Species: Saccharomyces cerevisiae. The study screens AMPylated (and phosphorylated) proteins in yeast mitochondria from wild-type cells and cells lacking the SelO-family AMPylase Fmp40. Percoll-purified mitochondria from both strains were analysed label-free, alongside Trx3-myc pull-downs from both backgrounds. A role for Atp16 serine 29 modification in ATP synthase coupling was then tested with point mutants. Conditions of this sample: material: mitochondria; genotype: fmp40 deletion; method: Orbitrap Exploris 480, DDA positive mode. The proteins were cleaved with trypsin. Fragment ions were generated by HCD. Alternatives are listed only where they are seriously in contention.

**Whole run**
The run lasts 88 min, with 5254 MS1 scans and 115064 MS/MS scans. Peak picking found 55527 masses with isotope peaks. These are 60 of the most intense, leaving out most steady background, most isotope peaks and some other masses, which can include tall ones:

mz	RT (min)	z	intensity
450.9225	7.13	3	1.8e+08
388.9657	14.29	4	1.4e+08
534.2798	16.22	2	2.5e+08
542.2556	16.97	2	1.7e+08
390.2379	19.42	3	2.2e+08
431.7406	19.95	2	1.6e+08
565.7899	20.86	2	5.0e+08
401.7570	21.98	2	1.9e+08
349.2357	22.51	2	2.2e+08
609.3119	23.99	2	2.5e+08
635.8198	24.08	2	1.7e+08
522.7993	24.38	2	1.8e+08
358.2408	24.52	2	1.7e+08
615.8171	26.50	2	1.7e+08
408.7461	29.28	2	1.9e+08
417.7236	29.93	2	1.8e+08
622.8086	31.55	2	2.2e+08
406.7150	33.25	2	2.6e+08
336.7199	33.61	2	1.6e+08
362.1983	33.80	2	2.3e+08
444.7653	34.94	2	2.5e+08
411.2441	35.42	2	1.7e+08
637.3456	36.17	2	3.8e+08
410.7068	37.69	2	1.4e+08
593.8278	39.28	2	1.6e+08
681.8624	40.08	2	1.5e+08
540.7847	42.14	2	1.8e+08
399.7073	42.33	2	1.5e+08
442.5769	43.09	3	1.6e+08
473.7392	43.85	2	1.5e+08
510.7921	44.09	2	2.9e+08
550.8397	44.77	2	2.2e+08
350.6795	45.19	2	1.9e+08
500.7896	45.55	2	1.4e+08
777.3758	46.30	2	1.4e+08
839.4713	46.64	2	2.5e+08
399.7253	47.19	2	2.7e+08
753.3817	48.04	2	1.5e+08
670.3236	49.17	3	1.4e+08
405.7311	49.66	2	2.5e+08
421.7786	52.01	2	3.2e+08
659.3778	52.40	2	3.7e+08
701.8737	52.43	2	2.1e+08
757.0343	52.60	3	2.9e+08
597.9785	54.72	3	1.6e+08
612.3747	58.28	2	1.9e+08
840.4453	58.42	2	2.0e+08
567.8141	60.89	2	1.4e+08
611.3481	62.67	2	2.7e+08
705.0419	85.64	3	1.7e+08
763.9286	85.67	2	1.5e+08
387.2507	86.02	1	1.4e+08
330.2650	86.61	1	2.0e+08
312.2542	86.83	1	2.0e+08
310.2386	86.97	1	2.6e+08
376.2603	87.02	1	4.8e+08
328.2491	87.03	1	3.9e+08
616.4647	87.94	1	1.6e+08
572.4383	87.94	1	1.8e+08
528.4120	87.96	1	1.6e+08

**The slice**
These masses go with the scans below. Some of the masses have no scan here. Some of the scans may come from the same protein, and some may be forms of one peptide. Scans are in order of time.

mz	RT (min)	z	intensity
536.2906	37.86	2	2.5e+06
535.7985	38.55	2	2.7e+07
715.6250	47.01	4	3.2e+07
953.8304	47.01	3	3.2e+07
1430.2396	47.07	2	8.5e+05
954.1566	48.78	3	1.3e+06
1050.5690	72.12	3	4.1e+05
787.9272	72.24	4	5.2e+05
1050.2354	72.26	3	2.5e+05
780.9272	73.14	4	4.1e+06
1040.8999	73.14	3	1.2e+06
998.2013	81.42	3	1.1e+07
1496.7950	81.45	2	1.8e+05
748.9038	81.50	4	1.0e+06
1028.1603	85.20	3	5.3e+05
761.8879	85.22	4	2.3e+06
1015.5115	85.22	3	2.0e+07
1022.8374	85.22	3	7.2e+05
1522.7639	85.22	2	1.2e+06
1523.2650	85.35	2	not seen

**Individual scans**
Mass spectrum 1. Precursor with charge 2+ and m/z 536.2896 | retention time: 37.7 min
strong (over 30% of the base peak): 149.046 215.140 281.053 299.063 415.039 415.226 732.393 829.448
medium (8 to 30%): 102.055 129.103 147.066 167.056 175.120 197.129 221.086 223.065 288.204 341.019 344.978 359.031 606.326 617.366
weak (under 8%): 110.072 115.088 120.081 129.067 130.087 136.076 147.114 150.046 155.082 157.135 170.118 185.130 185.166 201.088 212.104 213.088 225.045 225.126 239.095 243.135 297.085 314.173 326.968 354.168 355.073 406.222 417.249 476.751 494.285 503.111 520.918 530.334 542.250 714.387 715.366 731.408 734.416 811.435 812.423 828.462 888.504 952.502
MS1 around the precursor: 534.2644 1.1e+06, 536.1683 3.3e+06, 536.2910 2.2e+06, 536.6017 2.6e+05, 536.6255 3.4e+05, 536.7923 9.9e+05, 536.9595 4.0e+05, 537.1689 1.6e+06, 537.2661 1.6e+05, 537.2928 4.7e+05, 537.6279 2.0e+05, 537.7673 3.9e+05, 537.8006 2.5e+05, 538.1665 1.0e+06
Likeliest peptide: EIPN[Deamidated]SLEIR
How sure: 99%
From: Rotenone-insensitive NADH-ubiquinone oxidoreductase, mitochondrial (NDI1, P32340)
Fragment annotation:
| m/z | ion |
|---|---|
| 175.120 | y1+ +R |
| 288.204 | y2+ +I |
| 417.249 | y3+ +E |
| 530.334 | y4+ +L |
| 617.366 | y5+ +S |
| 732.393 | y6+ +N[Deamidated] |
| 829.448 | y7+ +P |
| 415.226 | y7++ |
| 243.135 | b2+ +EI |
| 542.250 | b5+ +PN[Deamidated]S |
| 714.387 | y6-H2O+ |
| 715.366 | y6-NH3+ |
| 811.435 | y7-H2O+ |
| 812.423 | y7-NH3+ |
| 406.222 | y7-H2O++ |
| 225.126 | b2-H2O+ |
| 102.055 | a1+ |
| 215.140 | a2+ |

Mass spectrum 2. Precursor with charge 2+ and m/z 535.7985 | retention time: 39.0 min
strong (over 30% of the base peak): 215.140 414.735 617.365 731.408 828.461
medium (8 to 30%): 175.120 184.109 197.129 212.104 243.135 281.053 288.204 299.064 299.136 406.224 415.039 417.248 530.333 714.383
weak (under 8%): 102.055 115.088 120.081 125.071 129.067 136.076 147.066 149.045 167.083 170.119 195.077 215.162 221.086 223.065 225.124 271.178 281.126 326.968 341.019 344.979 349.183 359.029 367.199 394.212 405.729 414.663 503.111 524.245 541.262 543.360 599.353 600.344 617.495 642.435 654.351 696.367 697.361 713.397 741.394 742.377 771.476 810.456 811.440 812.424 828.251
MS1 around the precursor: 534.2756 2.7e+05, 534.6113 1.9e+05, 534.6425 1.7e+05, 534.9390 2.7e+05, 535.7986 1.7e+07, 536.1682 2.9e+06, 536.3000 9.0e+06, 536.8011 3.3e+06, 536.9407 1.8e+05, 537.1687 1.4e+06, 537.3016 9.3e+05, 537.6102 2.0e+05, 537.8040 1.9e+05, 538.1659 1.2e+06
Compared with scan 1, this peptide measures about 0.98 Da lighter. Recurring here: scan 1's b2+, y1+, y2+, y3+, y4+ and y5+. Moved by the same mass, divided by the ion's charge: that scan's b5+ to 541.262, y6+ to 731.408, y7+ to 828.461, y7++ to 414.735.
Likeliest peptide: EIPNSLEIR
How sure: 99%
From: Rotenone-insensitive NADH-ubiquinone oxidoreductase, mitochondrial (NDI1, P32340)
Fragment annotation:
| m/z | ion |
|---|---|
| 175.120 | y1+ +R |
| 288.204 | y2+ +I |
| 417.248 | y3+ +E |
| 530.333 | y4+ +L |
| 617.365 | y5+ +S |
| 731.408 | y6+ +N |
| 828.461 | y7+ +P |
| 414.735 | y7++ |
| 243.135 | b2+ +EI |
| 541.262 | b5+ +PNS |
| 654.351 | b6+ +L |
| 271.178 | y2-NH3+ |
| 599.353 | y5-H2O+ |
| 600.344 | y5-NH3+ |
| 713.397 | y6-H2O+ |
| 714.383 | y6-NH3+ |
| 810.456 | y7-H2O+ |
| 811.440 | y7-NH3+ |
| 405.729 | y7-H2O++ |
| 406.224 | y7-NH3++ |
| 225.124 | b2-H2O+ |
| 102.055 | a1+ |
| 215.140 | a2+ |
| 184.109 | internal PN-CO |
| 212.104 | internal PN |
| 281.126 | internal PNS-H2O |
| 299.136 | internal PNS |

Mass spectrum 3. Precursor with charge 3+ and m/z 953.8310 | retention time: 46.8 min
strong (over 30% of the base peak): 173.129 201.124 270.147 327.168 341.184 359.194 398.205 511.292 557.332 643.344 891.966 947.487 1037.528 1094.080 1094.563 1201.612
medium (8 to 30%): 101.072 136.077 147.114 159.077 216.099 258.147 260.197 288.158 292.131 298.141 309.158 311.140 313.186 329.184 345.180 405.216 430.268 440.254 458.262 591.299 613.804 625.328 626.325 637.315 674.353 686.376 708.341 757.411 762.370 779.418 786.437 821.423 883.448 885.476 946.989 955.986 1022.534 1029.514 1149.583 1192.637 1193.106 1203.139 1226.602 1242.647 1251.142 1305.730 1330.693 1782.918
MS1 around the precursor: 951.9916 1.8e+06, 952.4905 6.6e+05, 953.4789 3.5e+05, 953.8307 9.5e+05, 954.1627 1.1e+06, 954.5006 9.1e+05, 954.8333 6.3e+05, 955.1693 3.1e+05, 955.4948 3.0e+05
Likeliest peptide: SLSAVSQLYQPENHLGLHQAEPAEIK
How sure: 99%
From: Rotenone-insensitive NADH-ubiquinone oxidoreductase, mitochondrial (NDI1, P32340)
Fragment annotation:
| m/z | ion |
|---|---|
| 147.114 | y1+ +K |
| 260.197 | y2+ +I |
| 557.332 | y5+ +PAE |
| 686.376 | y6+ +E |
| 757.411 | y7+ +A |
| 885.476 | y8+ +Q |
| 1022.534 | y9+ +H |
| 1192.637 | y11+ +GL |
| 1305.730 | y12+ +L |
| 1782.918 | y16+ |
| 891.966 | y16++ |
| 955.986 | y17++ +Q |
| 1037.528 | y18++ +Y |
| 1094.080 | y19++ +L |
| 1201.612 | y21++ +SQ |
| 1251.142 | y22++ +V |
| 201.124 | b2+ +SL |
| 288.158 | b3+ +S |
| 359.194 | b4+ +A |
| 458.262 | b5+ +V |
| 786.437 | b8+ +SQL |
| 883.448 | y16-NH3++ |
| 946.989 | y17-H2O++ |
| 947.487 | y17-NH3++ |
| 1149.583 | y20-NH3++ |
| 1193.106 | y21-NH3++ |
| 1242.647 | y22-NH3++ |
| 270.147 | b3-H2O+ |
| 341.184 | b4-H2O+ |
| 440.254 | b5-H2O+ |
| 173.129 | a2+ |
| 430.268 | a5+ |
| 159.077 | internal SA |
| 216.099 | internal SQ |
| 258.147 | internal SAV |
| 292.131 | internal YQ |
| 298.141 | internal AEP |
| 329.184 | internal SQL |
| 345.180 | internal SAVS |
| 405.216 | internal QLY |
| 101.072 | Imm-Q |
| 136.077 | Imm-Y |

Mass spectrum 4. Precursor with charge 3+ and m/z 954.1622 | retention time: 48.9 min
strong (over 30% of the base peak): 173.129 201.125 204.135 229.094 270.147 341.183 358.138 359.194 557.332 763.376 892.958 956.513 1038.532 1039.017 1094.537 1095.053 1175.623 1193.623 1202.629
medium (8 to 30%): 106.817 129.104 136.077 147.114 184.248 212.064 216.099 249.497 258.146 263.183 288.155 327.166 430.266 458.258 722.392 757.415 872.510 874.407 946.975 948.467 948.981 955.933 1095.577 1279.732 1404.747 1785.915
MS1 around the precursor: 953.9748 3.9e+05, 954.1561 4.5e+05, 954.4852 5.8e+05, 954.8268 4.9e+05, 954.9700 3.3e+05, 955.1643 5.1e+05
Against scan 3, this peptide measures about 0.99 Da heavier. The peaks in common include scan 3's b2+, b3+, b4+, b5+, y1+, y5+ and y7+. Moved by the same mass: that scan's y11+ to 1193.623.
Likeliest peptide: SLSAVSQLYQPENHLGLHQ[Deamidated]AEPAEIK
How sure: 80%
From: Rotenone-insensitive NADH-ubiquinone oxidoreductase, mitochondrial (NDI1, P32340), if the peptide is right
Fragment annotation:
| m/z | ion |
|---|---|
| 147.114 | y1+ +K |
| 557.332 | y5+ |
| 757.415 | y7+ +AE |
| 1193.623 | y11+ |
| 722.392 | y13++ +HL |
| 201.125 | b2+ +SL |
| 288.155 | b3+ +S |
| 359.194 | b4+ +A |
| 458.258 | b5+ +V |
| 129.104 | y1-H2O+ |
| 1175.623 | y11-H2O+ |
| 270.147 | b3-H2O+ |
| 341.183 | b4-H2O+ |
| 173.129 | a2+ |
| 430.266 | a5+ |
| 258.146 | internal SAV |
| 136.077 | Imm-Y |

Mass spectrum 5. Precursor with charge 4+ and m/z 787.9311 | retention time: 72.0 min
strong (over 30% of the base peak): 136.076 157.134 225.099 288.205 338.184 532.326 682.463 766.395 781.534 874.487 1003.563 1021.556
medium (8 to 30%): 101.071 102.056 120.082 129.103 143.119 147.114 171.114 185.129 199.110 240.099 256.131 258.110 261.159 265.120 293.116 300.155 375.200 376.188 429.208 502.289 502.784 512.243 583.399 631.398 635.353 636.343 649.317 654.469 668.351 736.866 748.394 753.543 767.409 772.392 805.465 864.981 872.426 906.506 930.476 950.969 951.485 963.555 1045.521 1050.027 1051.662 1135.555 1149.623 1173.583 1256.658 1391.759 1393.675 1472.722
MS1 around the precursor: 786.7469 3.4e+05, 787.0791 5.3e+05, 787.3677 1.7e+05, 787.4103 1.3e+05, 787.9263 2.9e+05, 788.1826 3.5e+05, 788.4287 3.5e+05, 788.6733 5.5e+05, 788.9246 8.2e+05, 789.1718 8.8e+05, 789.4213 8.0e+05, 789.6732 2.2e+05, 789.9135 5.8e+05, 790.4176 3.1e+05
Likeliest peptide: RLLSIVVVGGGPTGVEAAGELQDYVHQDLR
How sure: 90%
From: Rotenone-insensitive NADH-ubiquinone oxidoreductase, mitochondrial (NDI1, P32340)
Fragment annotation:
| m/z | ion |
|---|---|
| 288.205 | y2+ +LR |
| 668.351 | y5+ +HQD |
| 767.409 | y6+ +V |
| 930.476 | y7+ +Y |
| 1045.521 | y8+ +D |
| 1173.583 | y9+ +Q |
| 1472.722 | y12+ +GEL |
| 736.866 | y12++ |
| 772.392 | y13++ +A |
| 872.426 | y15++ +EA |
| 583.399 | b5+ |
| 682.463 | b6+ +V |
| 781.534 | b7+ +V |
| 1051.662 | b11+ |
| 375.200 | y6-H2O++ |
| 654.469 | a6+ |
| 753.543 | a7+ |
| 240.099 | internal AGE-H2O |
| 256.131 | internal GPT |
| 258.110 | internal AGE |
| 300.155 | internal VEA |
| 101.071 | Imm-Q |
| 102.056 | Imm-E |
| 136.076 | Imm-Y |

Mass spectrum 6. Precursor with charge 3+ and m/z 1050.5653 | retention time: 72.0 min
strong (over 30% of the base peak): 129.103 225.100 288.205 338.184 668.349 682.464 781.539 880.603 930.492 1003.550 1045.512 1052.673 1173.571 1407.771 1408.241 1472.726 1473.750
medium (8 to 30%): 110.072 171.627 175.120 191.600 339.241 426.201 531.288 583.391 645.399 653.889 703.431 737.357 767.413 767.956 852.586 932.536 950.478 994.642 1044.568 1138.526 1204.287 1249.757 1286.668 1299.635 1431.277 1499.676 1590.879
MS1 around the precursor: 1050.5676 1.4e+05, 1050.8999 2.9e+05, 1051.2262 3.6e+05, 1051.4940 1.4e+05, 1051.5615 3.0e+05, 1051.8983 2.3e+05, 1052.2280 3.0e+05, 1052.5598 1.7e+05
Likeliest peptide: RLLSIVVVGGGPTGVEAAGELQDYVHQDLR isolated at M+1
How sure: 99%
From: Rotenone-insensitive NADH-ubiquinone oxidoreductase, mitochondrial (NDI1, P32340)
Fragment annotation:
| m/z | ion |
|---|---|
| 175.120 | y1+ +R |
| 288.205 | y2+ +L |
| 531.288 | y4+ +QD |
| 668.349 | y5+ +H |
| 767.413 | y6+ +V |
| 930.492 | y7+ +Y |
| 1045.512 | y8+ +D |
| 1173.571 | y9+ +Q |
| 1286.668 | y10+ +L |
| 1472.726 | y12+ +GE |
| 950.478 | y17++ |
| 583.391 | b5+ |
| 682.464 | b6+ +V |
| 781.539 | b7+ +V |
| 880.603 | b8+ +V |
| 994.642 | b10+ +GG |
| 1249.757 | b13+ +GPT |
| 653.889 | b14++ +G |
| 703.431 | b15++ +V |
| 767.956 | b16++ +E |
| 1431.277 | b28++ |
| 1044.568 | parent-NH3+++ |
| 110.072 | Imm-H |

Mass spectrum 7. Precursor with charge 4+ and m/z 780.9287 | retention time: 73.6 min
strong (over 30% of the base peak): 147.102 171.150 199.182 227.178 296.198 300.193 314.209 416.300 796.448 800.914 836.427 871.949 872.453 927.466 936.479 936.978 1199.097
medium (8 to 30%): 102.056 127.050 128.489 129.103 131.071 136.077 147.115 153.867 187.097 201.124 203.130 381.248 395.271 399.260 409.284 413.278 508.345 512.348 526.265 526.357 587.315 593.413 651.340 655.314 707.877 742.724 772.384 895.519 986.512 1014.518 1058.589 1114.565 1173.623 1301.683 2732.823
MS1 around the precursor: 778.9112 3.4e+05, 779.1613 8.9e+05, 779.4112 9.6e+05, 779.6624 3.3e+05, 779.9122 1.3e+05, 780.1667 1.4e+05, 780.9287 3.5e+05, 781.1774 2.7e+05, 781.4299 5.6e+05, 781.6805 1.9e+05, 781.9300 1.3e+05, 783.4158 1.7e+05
Likeliest peptide: LLSIVVVGGGPTGVEAAGELQDYVHQDLRK
How sure: 99%
From: Rotenone-insensitive NADH-ubiquinone oxidoreductase, mitochondrial (NDI1, P32340)
Fragment annotation:
| m/z | ion |
|---|---|
| 147.115 | y1+ +K |
| 416.300 | y3+ +LR |
| 796.448 | y6+ +HQD |
| 895.519 | y7+ +V |
| 1058.589 | y8+ +Y |
| 1173.623 | y9+ +D |
| 587.315 | y9++ |
| 1301.683 | y10+ +Q |
| 651.340 | y10++ |
| 707.877 | y11++ +L |
| 772.384 | y12++ +E |
| 800.914 | y13++ +G |
| 836.427 | y14++ +A |
| 871.949 | y15++ +A |
| 936.479 | y16++ +E |
| 1014.518 | y18++ +GV |
| 742.724 | y20+++ +PT |
| 1199.097 | y23++ +GGG |
| 227.178 | b2+ +LL |
| 314.209 | b3+ +S |
| 526.357 | b5+ +IV |
| 129.103 | y1-H2O+ |
| 927.466 | y16-H2O++ |
| 296.198 | b3-H2O+ |
| 409.284 | b4-H2O+ |
| 508.345 | b5-H2O+ |
| 199.182 | a2+ |
| 201.124 | internal LS |
| 300.193 | internal SIV |
| 413.278 | internal LSIV |
| 102.056 | Imm-E |
| 136.077 | Imm-Y |
| 872.453 | y15++ 13C |
| 936.978 | y16++ 13C |

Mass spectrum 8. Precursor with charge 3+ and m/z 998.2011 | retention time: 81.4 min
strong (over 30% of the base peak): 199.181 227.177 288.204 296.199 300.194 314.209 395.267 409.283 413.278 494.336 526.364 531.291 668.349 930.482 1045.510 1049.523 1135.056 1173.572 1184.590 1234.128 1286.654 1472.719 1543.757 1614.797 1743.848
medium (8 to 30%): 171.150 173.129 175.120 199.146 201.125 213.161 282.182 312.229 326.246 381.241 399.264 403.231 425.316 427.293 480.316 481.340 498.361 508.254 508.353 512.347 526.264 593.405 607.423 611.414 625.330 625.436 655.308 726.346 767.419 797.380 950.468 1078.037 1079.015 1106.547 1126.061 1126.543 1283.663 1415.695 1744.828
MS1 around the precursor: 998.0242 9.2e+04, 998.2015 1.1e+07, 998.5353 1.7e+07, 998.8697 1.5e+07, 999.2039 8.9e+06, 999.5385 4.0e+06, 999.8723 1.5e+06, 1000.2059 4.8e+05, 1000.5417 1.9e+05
Relative to scan 7, the neutral mass is about 128.10 Da lighter. The peaks in common include scan 7's b2+, b3+ and b5+. Moved by the same mass: that scan's y6+ to 668.349 (y5+ here), y7+ to 767.419 (y6+ here), y8+ to 930.482 (y7+ here), y9+ to 1045.510 (y8+ here), y10+ to 1173.572 (y9+ here).
Likeliest peptide: LLSIVVVGGGPTGVEAAGELQDYVHQDLR
How sure: 99%
From: Rotenone-insensitive NADH-ubiquinone oxidoreductase, mitochondrial (NDI1, P32340)
Fragment annotation:
| m/z | ion |
|---|---|
| 175.120 | y1+ +R |
| 288.204 | y2+ +L |
| 403.231 | y3+ +D |
| 531.291 | y4+ +Q |
| 668.349 | y5+ +H |
| 767.419 | y6+ +V |
| 930.482 | y7+ +Y |
| 1045.510 | y8+ +D |
| 1173.572 | y9+ +Q |
| 1286.654 | y10+ +L |
| 1415.695 | y11+ +E |
| 1472.719 | y12+ +G |
| 1543.757 | y13+ +A |
| 1614.797 | y14+ +A |
| 1743.848 | y15+ +E |
| 950.468 | y17++ +GV |
| 1049.523 | y19++ +PT |
| 1078.037 | y20++ +G |
| 1106.547 | y21++ +G |
| 1135.056 | y22++ +G |
| 1184.590 | y23++ +V |
| 1234.128 | y24++ +V |
| 1283.663 | y25++ +V |
| 227.177 | b2+ +LL |
| 314.209 | b3+ +S |
| 427.293 | b4+ +I |
| 526.364 | b5+ +V |
| 625.436 | b6+ +V |
| 1126.543 | y22-NH3++ |
| 296.199 | b3-H2O+ |
| 409.283 | b4-H2O+ |
| 508.353 | b5-H2O+ |
| 607.423 | b6-H2O+ |
| 199.181 | a2+ |
| 171.150 | internal VV-CO |
| 173.129 | internal LS-CO |
| 199.146 | internal VV |
| 201.125 | internal LS |
| 213.161 | internal IV |
| 282.182 | internal SIV-H2O |
| 300.194 | internal SIV |
| 312.229 | internal IVV |
| 399.264 | internal SIVV |
| 413.278 | internal LSIV |

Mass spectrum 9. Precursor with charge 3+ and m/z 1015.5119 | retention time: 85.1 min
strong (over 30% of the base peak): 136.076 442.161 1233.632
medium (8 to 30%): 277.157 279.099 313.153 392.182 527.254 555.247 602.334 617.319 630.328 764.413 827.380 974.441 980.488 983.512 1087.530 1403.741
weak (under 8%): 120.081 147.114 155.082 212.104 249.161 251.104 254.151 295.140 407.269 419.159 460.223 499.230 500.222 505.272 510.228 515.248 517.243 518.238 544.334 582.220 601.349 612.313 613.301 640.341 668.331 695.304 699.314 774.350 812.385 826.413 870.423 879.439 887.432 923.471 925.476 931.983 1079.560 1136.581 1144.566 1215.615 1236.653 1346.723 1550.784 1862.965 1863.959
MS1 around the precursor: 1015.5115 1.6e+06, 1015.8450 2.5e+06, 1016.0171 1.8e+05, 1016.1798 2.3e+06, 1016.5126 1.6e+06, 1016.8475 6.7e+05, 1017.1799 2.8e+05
Likeliest peptide: YDYLISAVGAEPNTFGIPGVTDYGHFLK
How sure: 99%
From: Rotenone-insensitive NADH-ubiquinone oxidoreductase, mitochondrial (NDI1, P32340)
Fragment annotation:
| m/z | ion |
|---|---|
| 147.114 | y1+ +K |
| 407.269 | y3+ +FL |
| 544.334 | y4+ +H |
| 601.349 | y5+ +G |
| 764.413 | y6+ +Y |
| 879.439 | y7+ +D |
| 980.488 | y8+ +T |
| 1079.560 | y9+ +V |
| 1136.581 | y10+ +G |
| 1233.632 | y11+ +P |
| 617.319 | y11++ |
| 1346.723 | y12+ +I |
| 1403.741 | y13+ +G |
| 1862.965 | y17+ |
| 931.983 | y17++ |
| 279.099 | b2+ +YD |
| 442.161 | b3+ +Y |
| 555.247 | b4+ +L |
| 668.331 | b5+ +I |
| 826.413 | b7+ +SA |
| 925.476 | b8+ +V |
| 1215.615 | y11-H2O+ |
| 923.471 | y17-NH3++ |
| 1236.653 | y24-H2O++ |
| 251.104 | a2+ |
| 527.254 | a4+ |
| 640.341 | a5+ |
| 155.082 | internal PG |
| 212.104 | internal PN |
| 249.161 | internal YL-CO |
| 254.151 | internal PGV |
| 277.157 | internal YL |
| 295.140 | internal PNT-H2O |
| 313.153 | internal PNT |
| 392.182 | internal DYL |
| 460.223 | internal PNTF |
| 505.272 | internal DYLI |
| 517.243 | internal PNTFG |
| 630.328 | internal PNTFGI |
| 120.081 | Imm-F |
| 136.076 | Imm-Y |
| 1863.959 | y17+ 13C |

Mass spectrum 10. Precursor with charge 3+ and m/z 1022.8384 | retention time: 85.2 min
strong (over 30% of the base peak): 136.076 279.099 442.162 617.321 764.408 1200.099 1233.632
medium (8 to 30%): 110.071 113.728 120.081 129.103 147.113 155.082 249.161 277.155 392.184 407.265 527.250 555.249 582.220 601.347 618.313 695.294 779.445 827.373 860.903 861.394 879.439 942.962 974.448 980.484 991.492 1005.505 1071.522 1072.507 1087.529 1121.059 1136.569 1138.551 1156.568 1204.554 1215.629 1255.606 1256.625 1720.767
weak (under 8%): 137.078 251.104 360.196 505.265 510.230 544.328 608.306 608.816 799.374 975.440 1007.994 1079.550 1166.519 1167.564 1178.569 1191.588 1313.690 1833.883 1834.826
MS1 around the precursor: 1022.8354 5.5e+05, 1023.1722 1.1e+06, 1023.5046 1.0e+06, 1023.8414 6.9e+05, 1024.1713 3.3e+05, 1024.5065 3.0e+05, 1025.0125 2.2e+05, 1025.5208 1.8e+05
Against scan 9, this peptide measures about 21.98 Da heavier. Recurring here: scan 9's y5+, y6+, y7+, y8+, y9+, y10+, y11+ and y11++.
Likeliest peptide: YDYLISAVGAEPNTFGIPGVTDYGHFLK and a sodium ion in place of a proton (+21.982 Da), position not fixed by the fragments
How sure: 90%
From: Rotenone-insensitive NADH-ubiquinone oxidoreductase, mitochondrial (NDI1, P32340)
Fragment annotation:
| m/z | ion |
|---|---|
| 147.113 | y1+ +K |
| 407.265 | y3+ +FL |
| 544.328 | y4+ +H |
| 601.347 | y5+ +G |
| 764.408 | y6+ +Y |
| 879.439 | y7+ +D |
| 980.484 | y8+ +T |
| 1079.550 | y9+ +V |
| 1136.569 | y10+ +G |
| 1233.632 | y11+ +P |
| 617.321 | y11++ |
| 1071.522 | y20++ |
| 1121.059 | y21++ +V |
| 1156.568 | y22++ +A |
| 1200.099 | y23++ +S |
| 1256.625 | y24++ +I |
| 279.099 | b2+ +YD |
| 442.162 | b3+ +Y |
| 555.249 | b4+ +L |
| 1204.554 | b11+ |
| 1720.767 | b16+ |
| 1833.883 | b17+ +I |
| 129.103 | y1-H2O+ |
| 1215.629 | y11-H2O+ |
| 608.306 | y11-H2O++ |
| 1191.588 | y23-NH3++ |
| 251.104 | a2+ |
| 527.250 | a4+ |
| 155.082 | internal PG |
| 249.161 | internal YL-CO |
| 277.155 | internal YL |
| 392.184 | internal DYL |
| 505.265 | internal DYLI |
| 110.071 | Imm-H |
| 120.081 | Imm-F |
| 136.076 | Imm-Y |

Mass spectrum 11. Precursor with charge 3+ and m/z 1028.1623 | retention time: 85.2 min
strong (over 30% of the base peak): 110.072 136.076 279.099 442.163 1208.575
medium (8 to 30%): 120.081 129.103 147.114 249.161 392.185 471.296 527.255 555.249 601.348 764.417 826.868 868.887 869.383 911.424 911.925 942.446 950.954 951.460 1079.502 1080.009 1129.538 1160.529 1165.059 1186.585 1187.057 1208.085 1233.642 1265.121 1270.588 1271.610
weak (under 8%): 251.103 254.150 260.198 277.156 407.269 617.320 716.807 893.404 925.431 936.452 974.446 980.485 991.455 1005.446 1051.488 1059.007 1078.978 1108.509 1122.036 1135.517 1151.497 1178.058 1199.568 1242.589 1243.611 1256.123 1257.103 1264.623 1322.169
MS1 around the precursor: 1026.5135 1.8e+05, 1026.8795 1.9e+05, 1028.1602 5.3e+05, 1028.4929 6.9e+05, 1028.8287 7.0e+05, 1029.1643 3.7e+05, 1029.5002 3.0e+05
Likeliest peptide: YDYLISAVGAEPNTFGIPGVTDYGHFLK + a potassium ion in place of a proton (+37.956 Da) (site open)
How sure: 40%
From: Rotenone-insensitive NADH-ubiquinone oxidoreductase, mitochondrial (NDI1, P32340), if the peptide is right
Fragment annotation:
| m/z | ion |
|---|---|
| 147.114 | y1+ +K |
| 260.198 | y2+ +L |
| 407.269 | y3+ +F |
| 601.348 | y5+ +GH |
| 764.417 | y6+ +Y |
| 980.485 | y8+ +TD |
| 1233.642 | y11+ +PGV |
| 617.320 | y11++ |
| 1079.502 | y20++ |
| 1208.085 | y23++ +SAV |
| 1264.623 | y24++ +I |
| 279.099 | b2+ +YD |
| 442.163 | b3+ +Y |
| 555.249 | b4+ +L |
| 129.103 | y1-H2O+ |
| 1199.568 | y23-NH3++ |
| 1256.123 | y24-NH3++ |
| 251.103 | a2+ |
| 527.255 | a4+ |
| 249.161 | internal YL-CO |
| 254.150 | internal PGV |
| 277.156 | internal YL |
| 392.185 | internal DYL |
| 110.072 | Imm-H |
| 120.081 | Imm-F |
| 136.076 | Imm-Y |
| 1080.009 | y20++ 13C |
| 1265.121 | y24++ 13C |

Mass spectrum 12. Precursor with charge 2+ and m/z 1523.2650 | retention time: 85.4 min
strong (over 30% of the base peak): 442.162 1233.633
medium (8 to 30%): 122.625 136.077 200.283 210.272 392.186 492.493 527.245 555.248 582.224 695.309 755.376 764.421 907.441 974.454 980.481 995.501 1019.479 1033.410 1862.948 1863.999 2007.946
Likeliest peptide: YDYLISAVGAEPNTFGIPGVTDYGHFLK isolated at M+1
How sure: 60%
From: Rotenone-insensitive NADH-ubiquinone oxidoreductase, mitochondrial (NDI1, P32340), if the peptide is right
Fragment annotation:
| m/z | ion |
|---|---|
| 764.421 | y6+ |
| 980.481 | y8+ +TD |
| 1233.633 | y11+ +PGV |
| 1862.948 | y17+ |
| 442.162 | b3+ +YDY |
| 555.248 | b4+ +L |
| 392.186 | internal DYL |
| 136.077 | Imm-Y |

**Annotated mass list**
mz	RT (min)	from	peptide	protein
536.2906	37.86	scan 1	EIPN[Deamidated]SLEIR	NDI1
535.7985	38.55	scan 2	EIPNSLEIR	NDI1
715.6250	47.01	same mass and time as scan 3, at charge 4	SLSAVSQLYQPENHLGLHQAEPAEIK	NDI1
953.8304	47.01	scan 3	SLSAVSQLYQPENHLGLHQAEPAEIK	NDI1
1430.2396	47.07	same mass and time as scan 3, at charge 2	SLSAVSQLYQPENHLGLHQAEPAEIK	NDI1
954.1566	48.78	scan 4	SLSAVSQLYQPENHLGLHQ[Deamidated]AEPAEIK (uncertain)	NDI1, if the peptide is right
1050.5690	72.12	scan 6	RLLSIVVVGGGPTGVEAAGELQDYVHQDLR isolated at M+1	NDI1
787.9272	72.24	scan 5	RLLSIVVVGGGPTGVEAAGELQDYVHQDLR	NDI1
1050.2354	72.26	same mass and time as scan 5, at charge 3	RLLSIVVVGGGPTGVEAAGELQDYVHQDLR	NDI1
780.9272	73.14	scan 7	LLSIVVVGGGPTGVEAAGELQDYVHQDLRK	NDI1
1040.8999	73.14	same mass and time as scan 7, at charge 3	LLSIVVVGGGPTGVEAAGELQDYVHQDLRK	NDI1
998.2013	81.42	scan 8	LLSIVVVGGGPTGVEAAGELQDYVHQDLR	NDI1
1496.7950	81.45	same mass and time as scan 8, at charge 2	LLSIVVVGGGPTGVEAAGELQDYVHQDLR	NDI1
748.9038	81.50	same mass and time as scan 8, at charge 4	LLSIVVVGGGPTGVEAAGELQDYVHQDLR	NDI1
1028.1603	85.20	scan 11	YDYLISAVGAEPNTFGIPGVTDYGHFLK plus a potassium ion in place of a proton (+37.956 Da), site not determined (only a guess)	NDI1, if the peptide is right
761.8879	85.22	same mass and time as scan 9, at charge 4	YDYLISAVGAEPNTFGIPGVTDYGHFLK	NDI1
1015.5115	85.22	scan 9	YDYLISAVGAEPNTFGIPGVTDYGHFLK	NDI1
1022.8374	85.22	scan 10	YDYLISAVGAEPNTFGIPGVTDYGHFLK with a sodium ion in place of a proton (+21.982 Da) (unlocalised)	NDI1
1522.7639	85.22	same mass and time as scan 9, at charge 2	YDYLISAVGAEPNTFGIPGVTDYGHFLK	NDI1
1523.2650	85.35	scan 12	YDYLISAVGAEPNTFGIPGVTDYGHFLK isolated at M+1 (uncertain)	NDI1, if the peptide is right

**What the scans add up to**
- Scans 1, 2, 3, 5, 6, 7, 8, 9 and 10: 6 peptides of Rotenone-insensitive NADH-ubiquinone oxidoreductase, mitochondrial (NDI1, P32340). These scans cover residues 143-205 and 227-257 of its 513 residues. Scans 4, 11 and 12 may belong here too.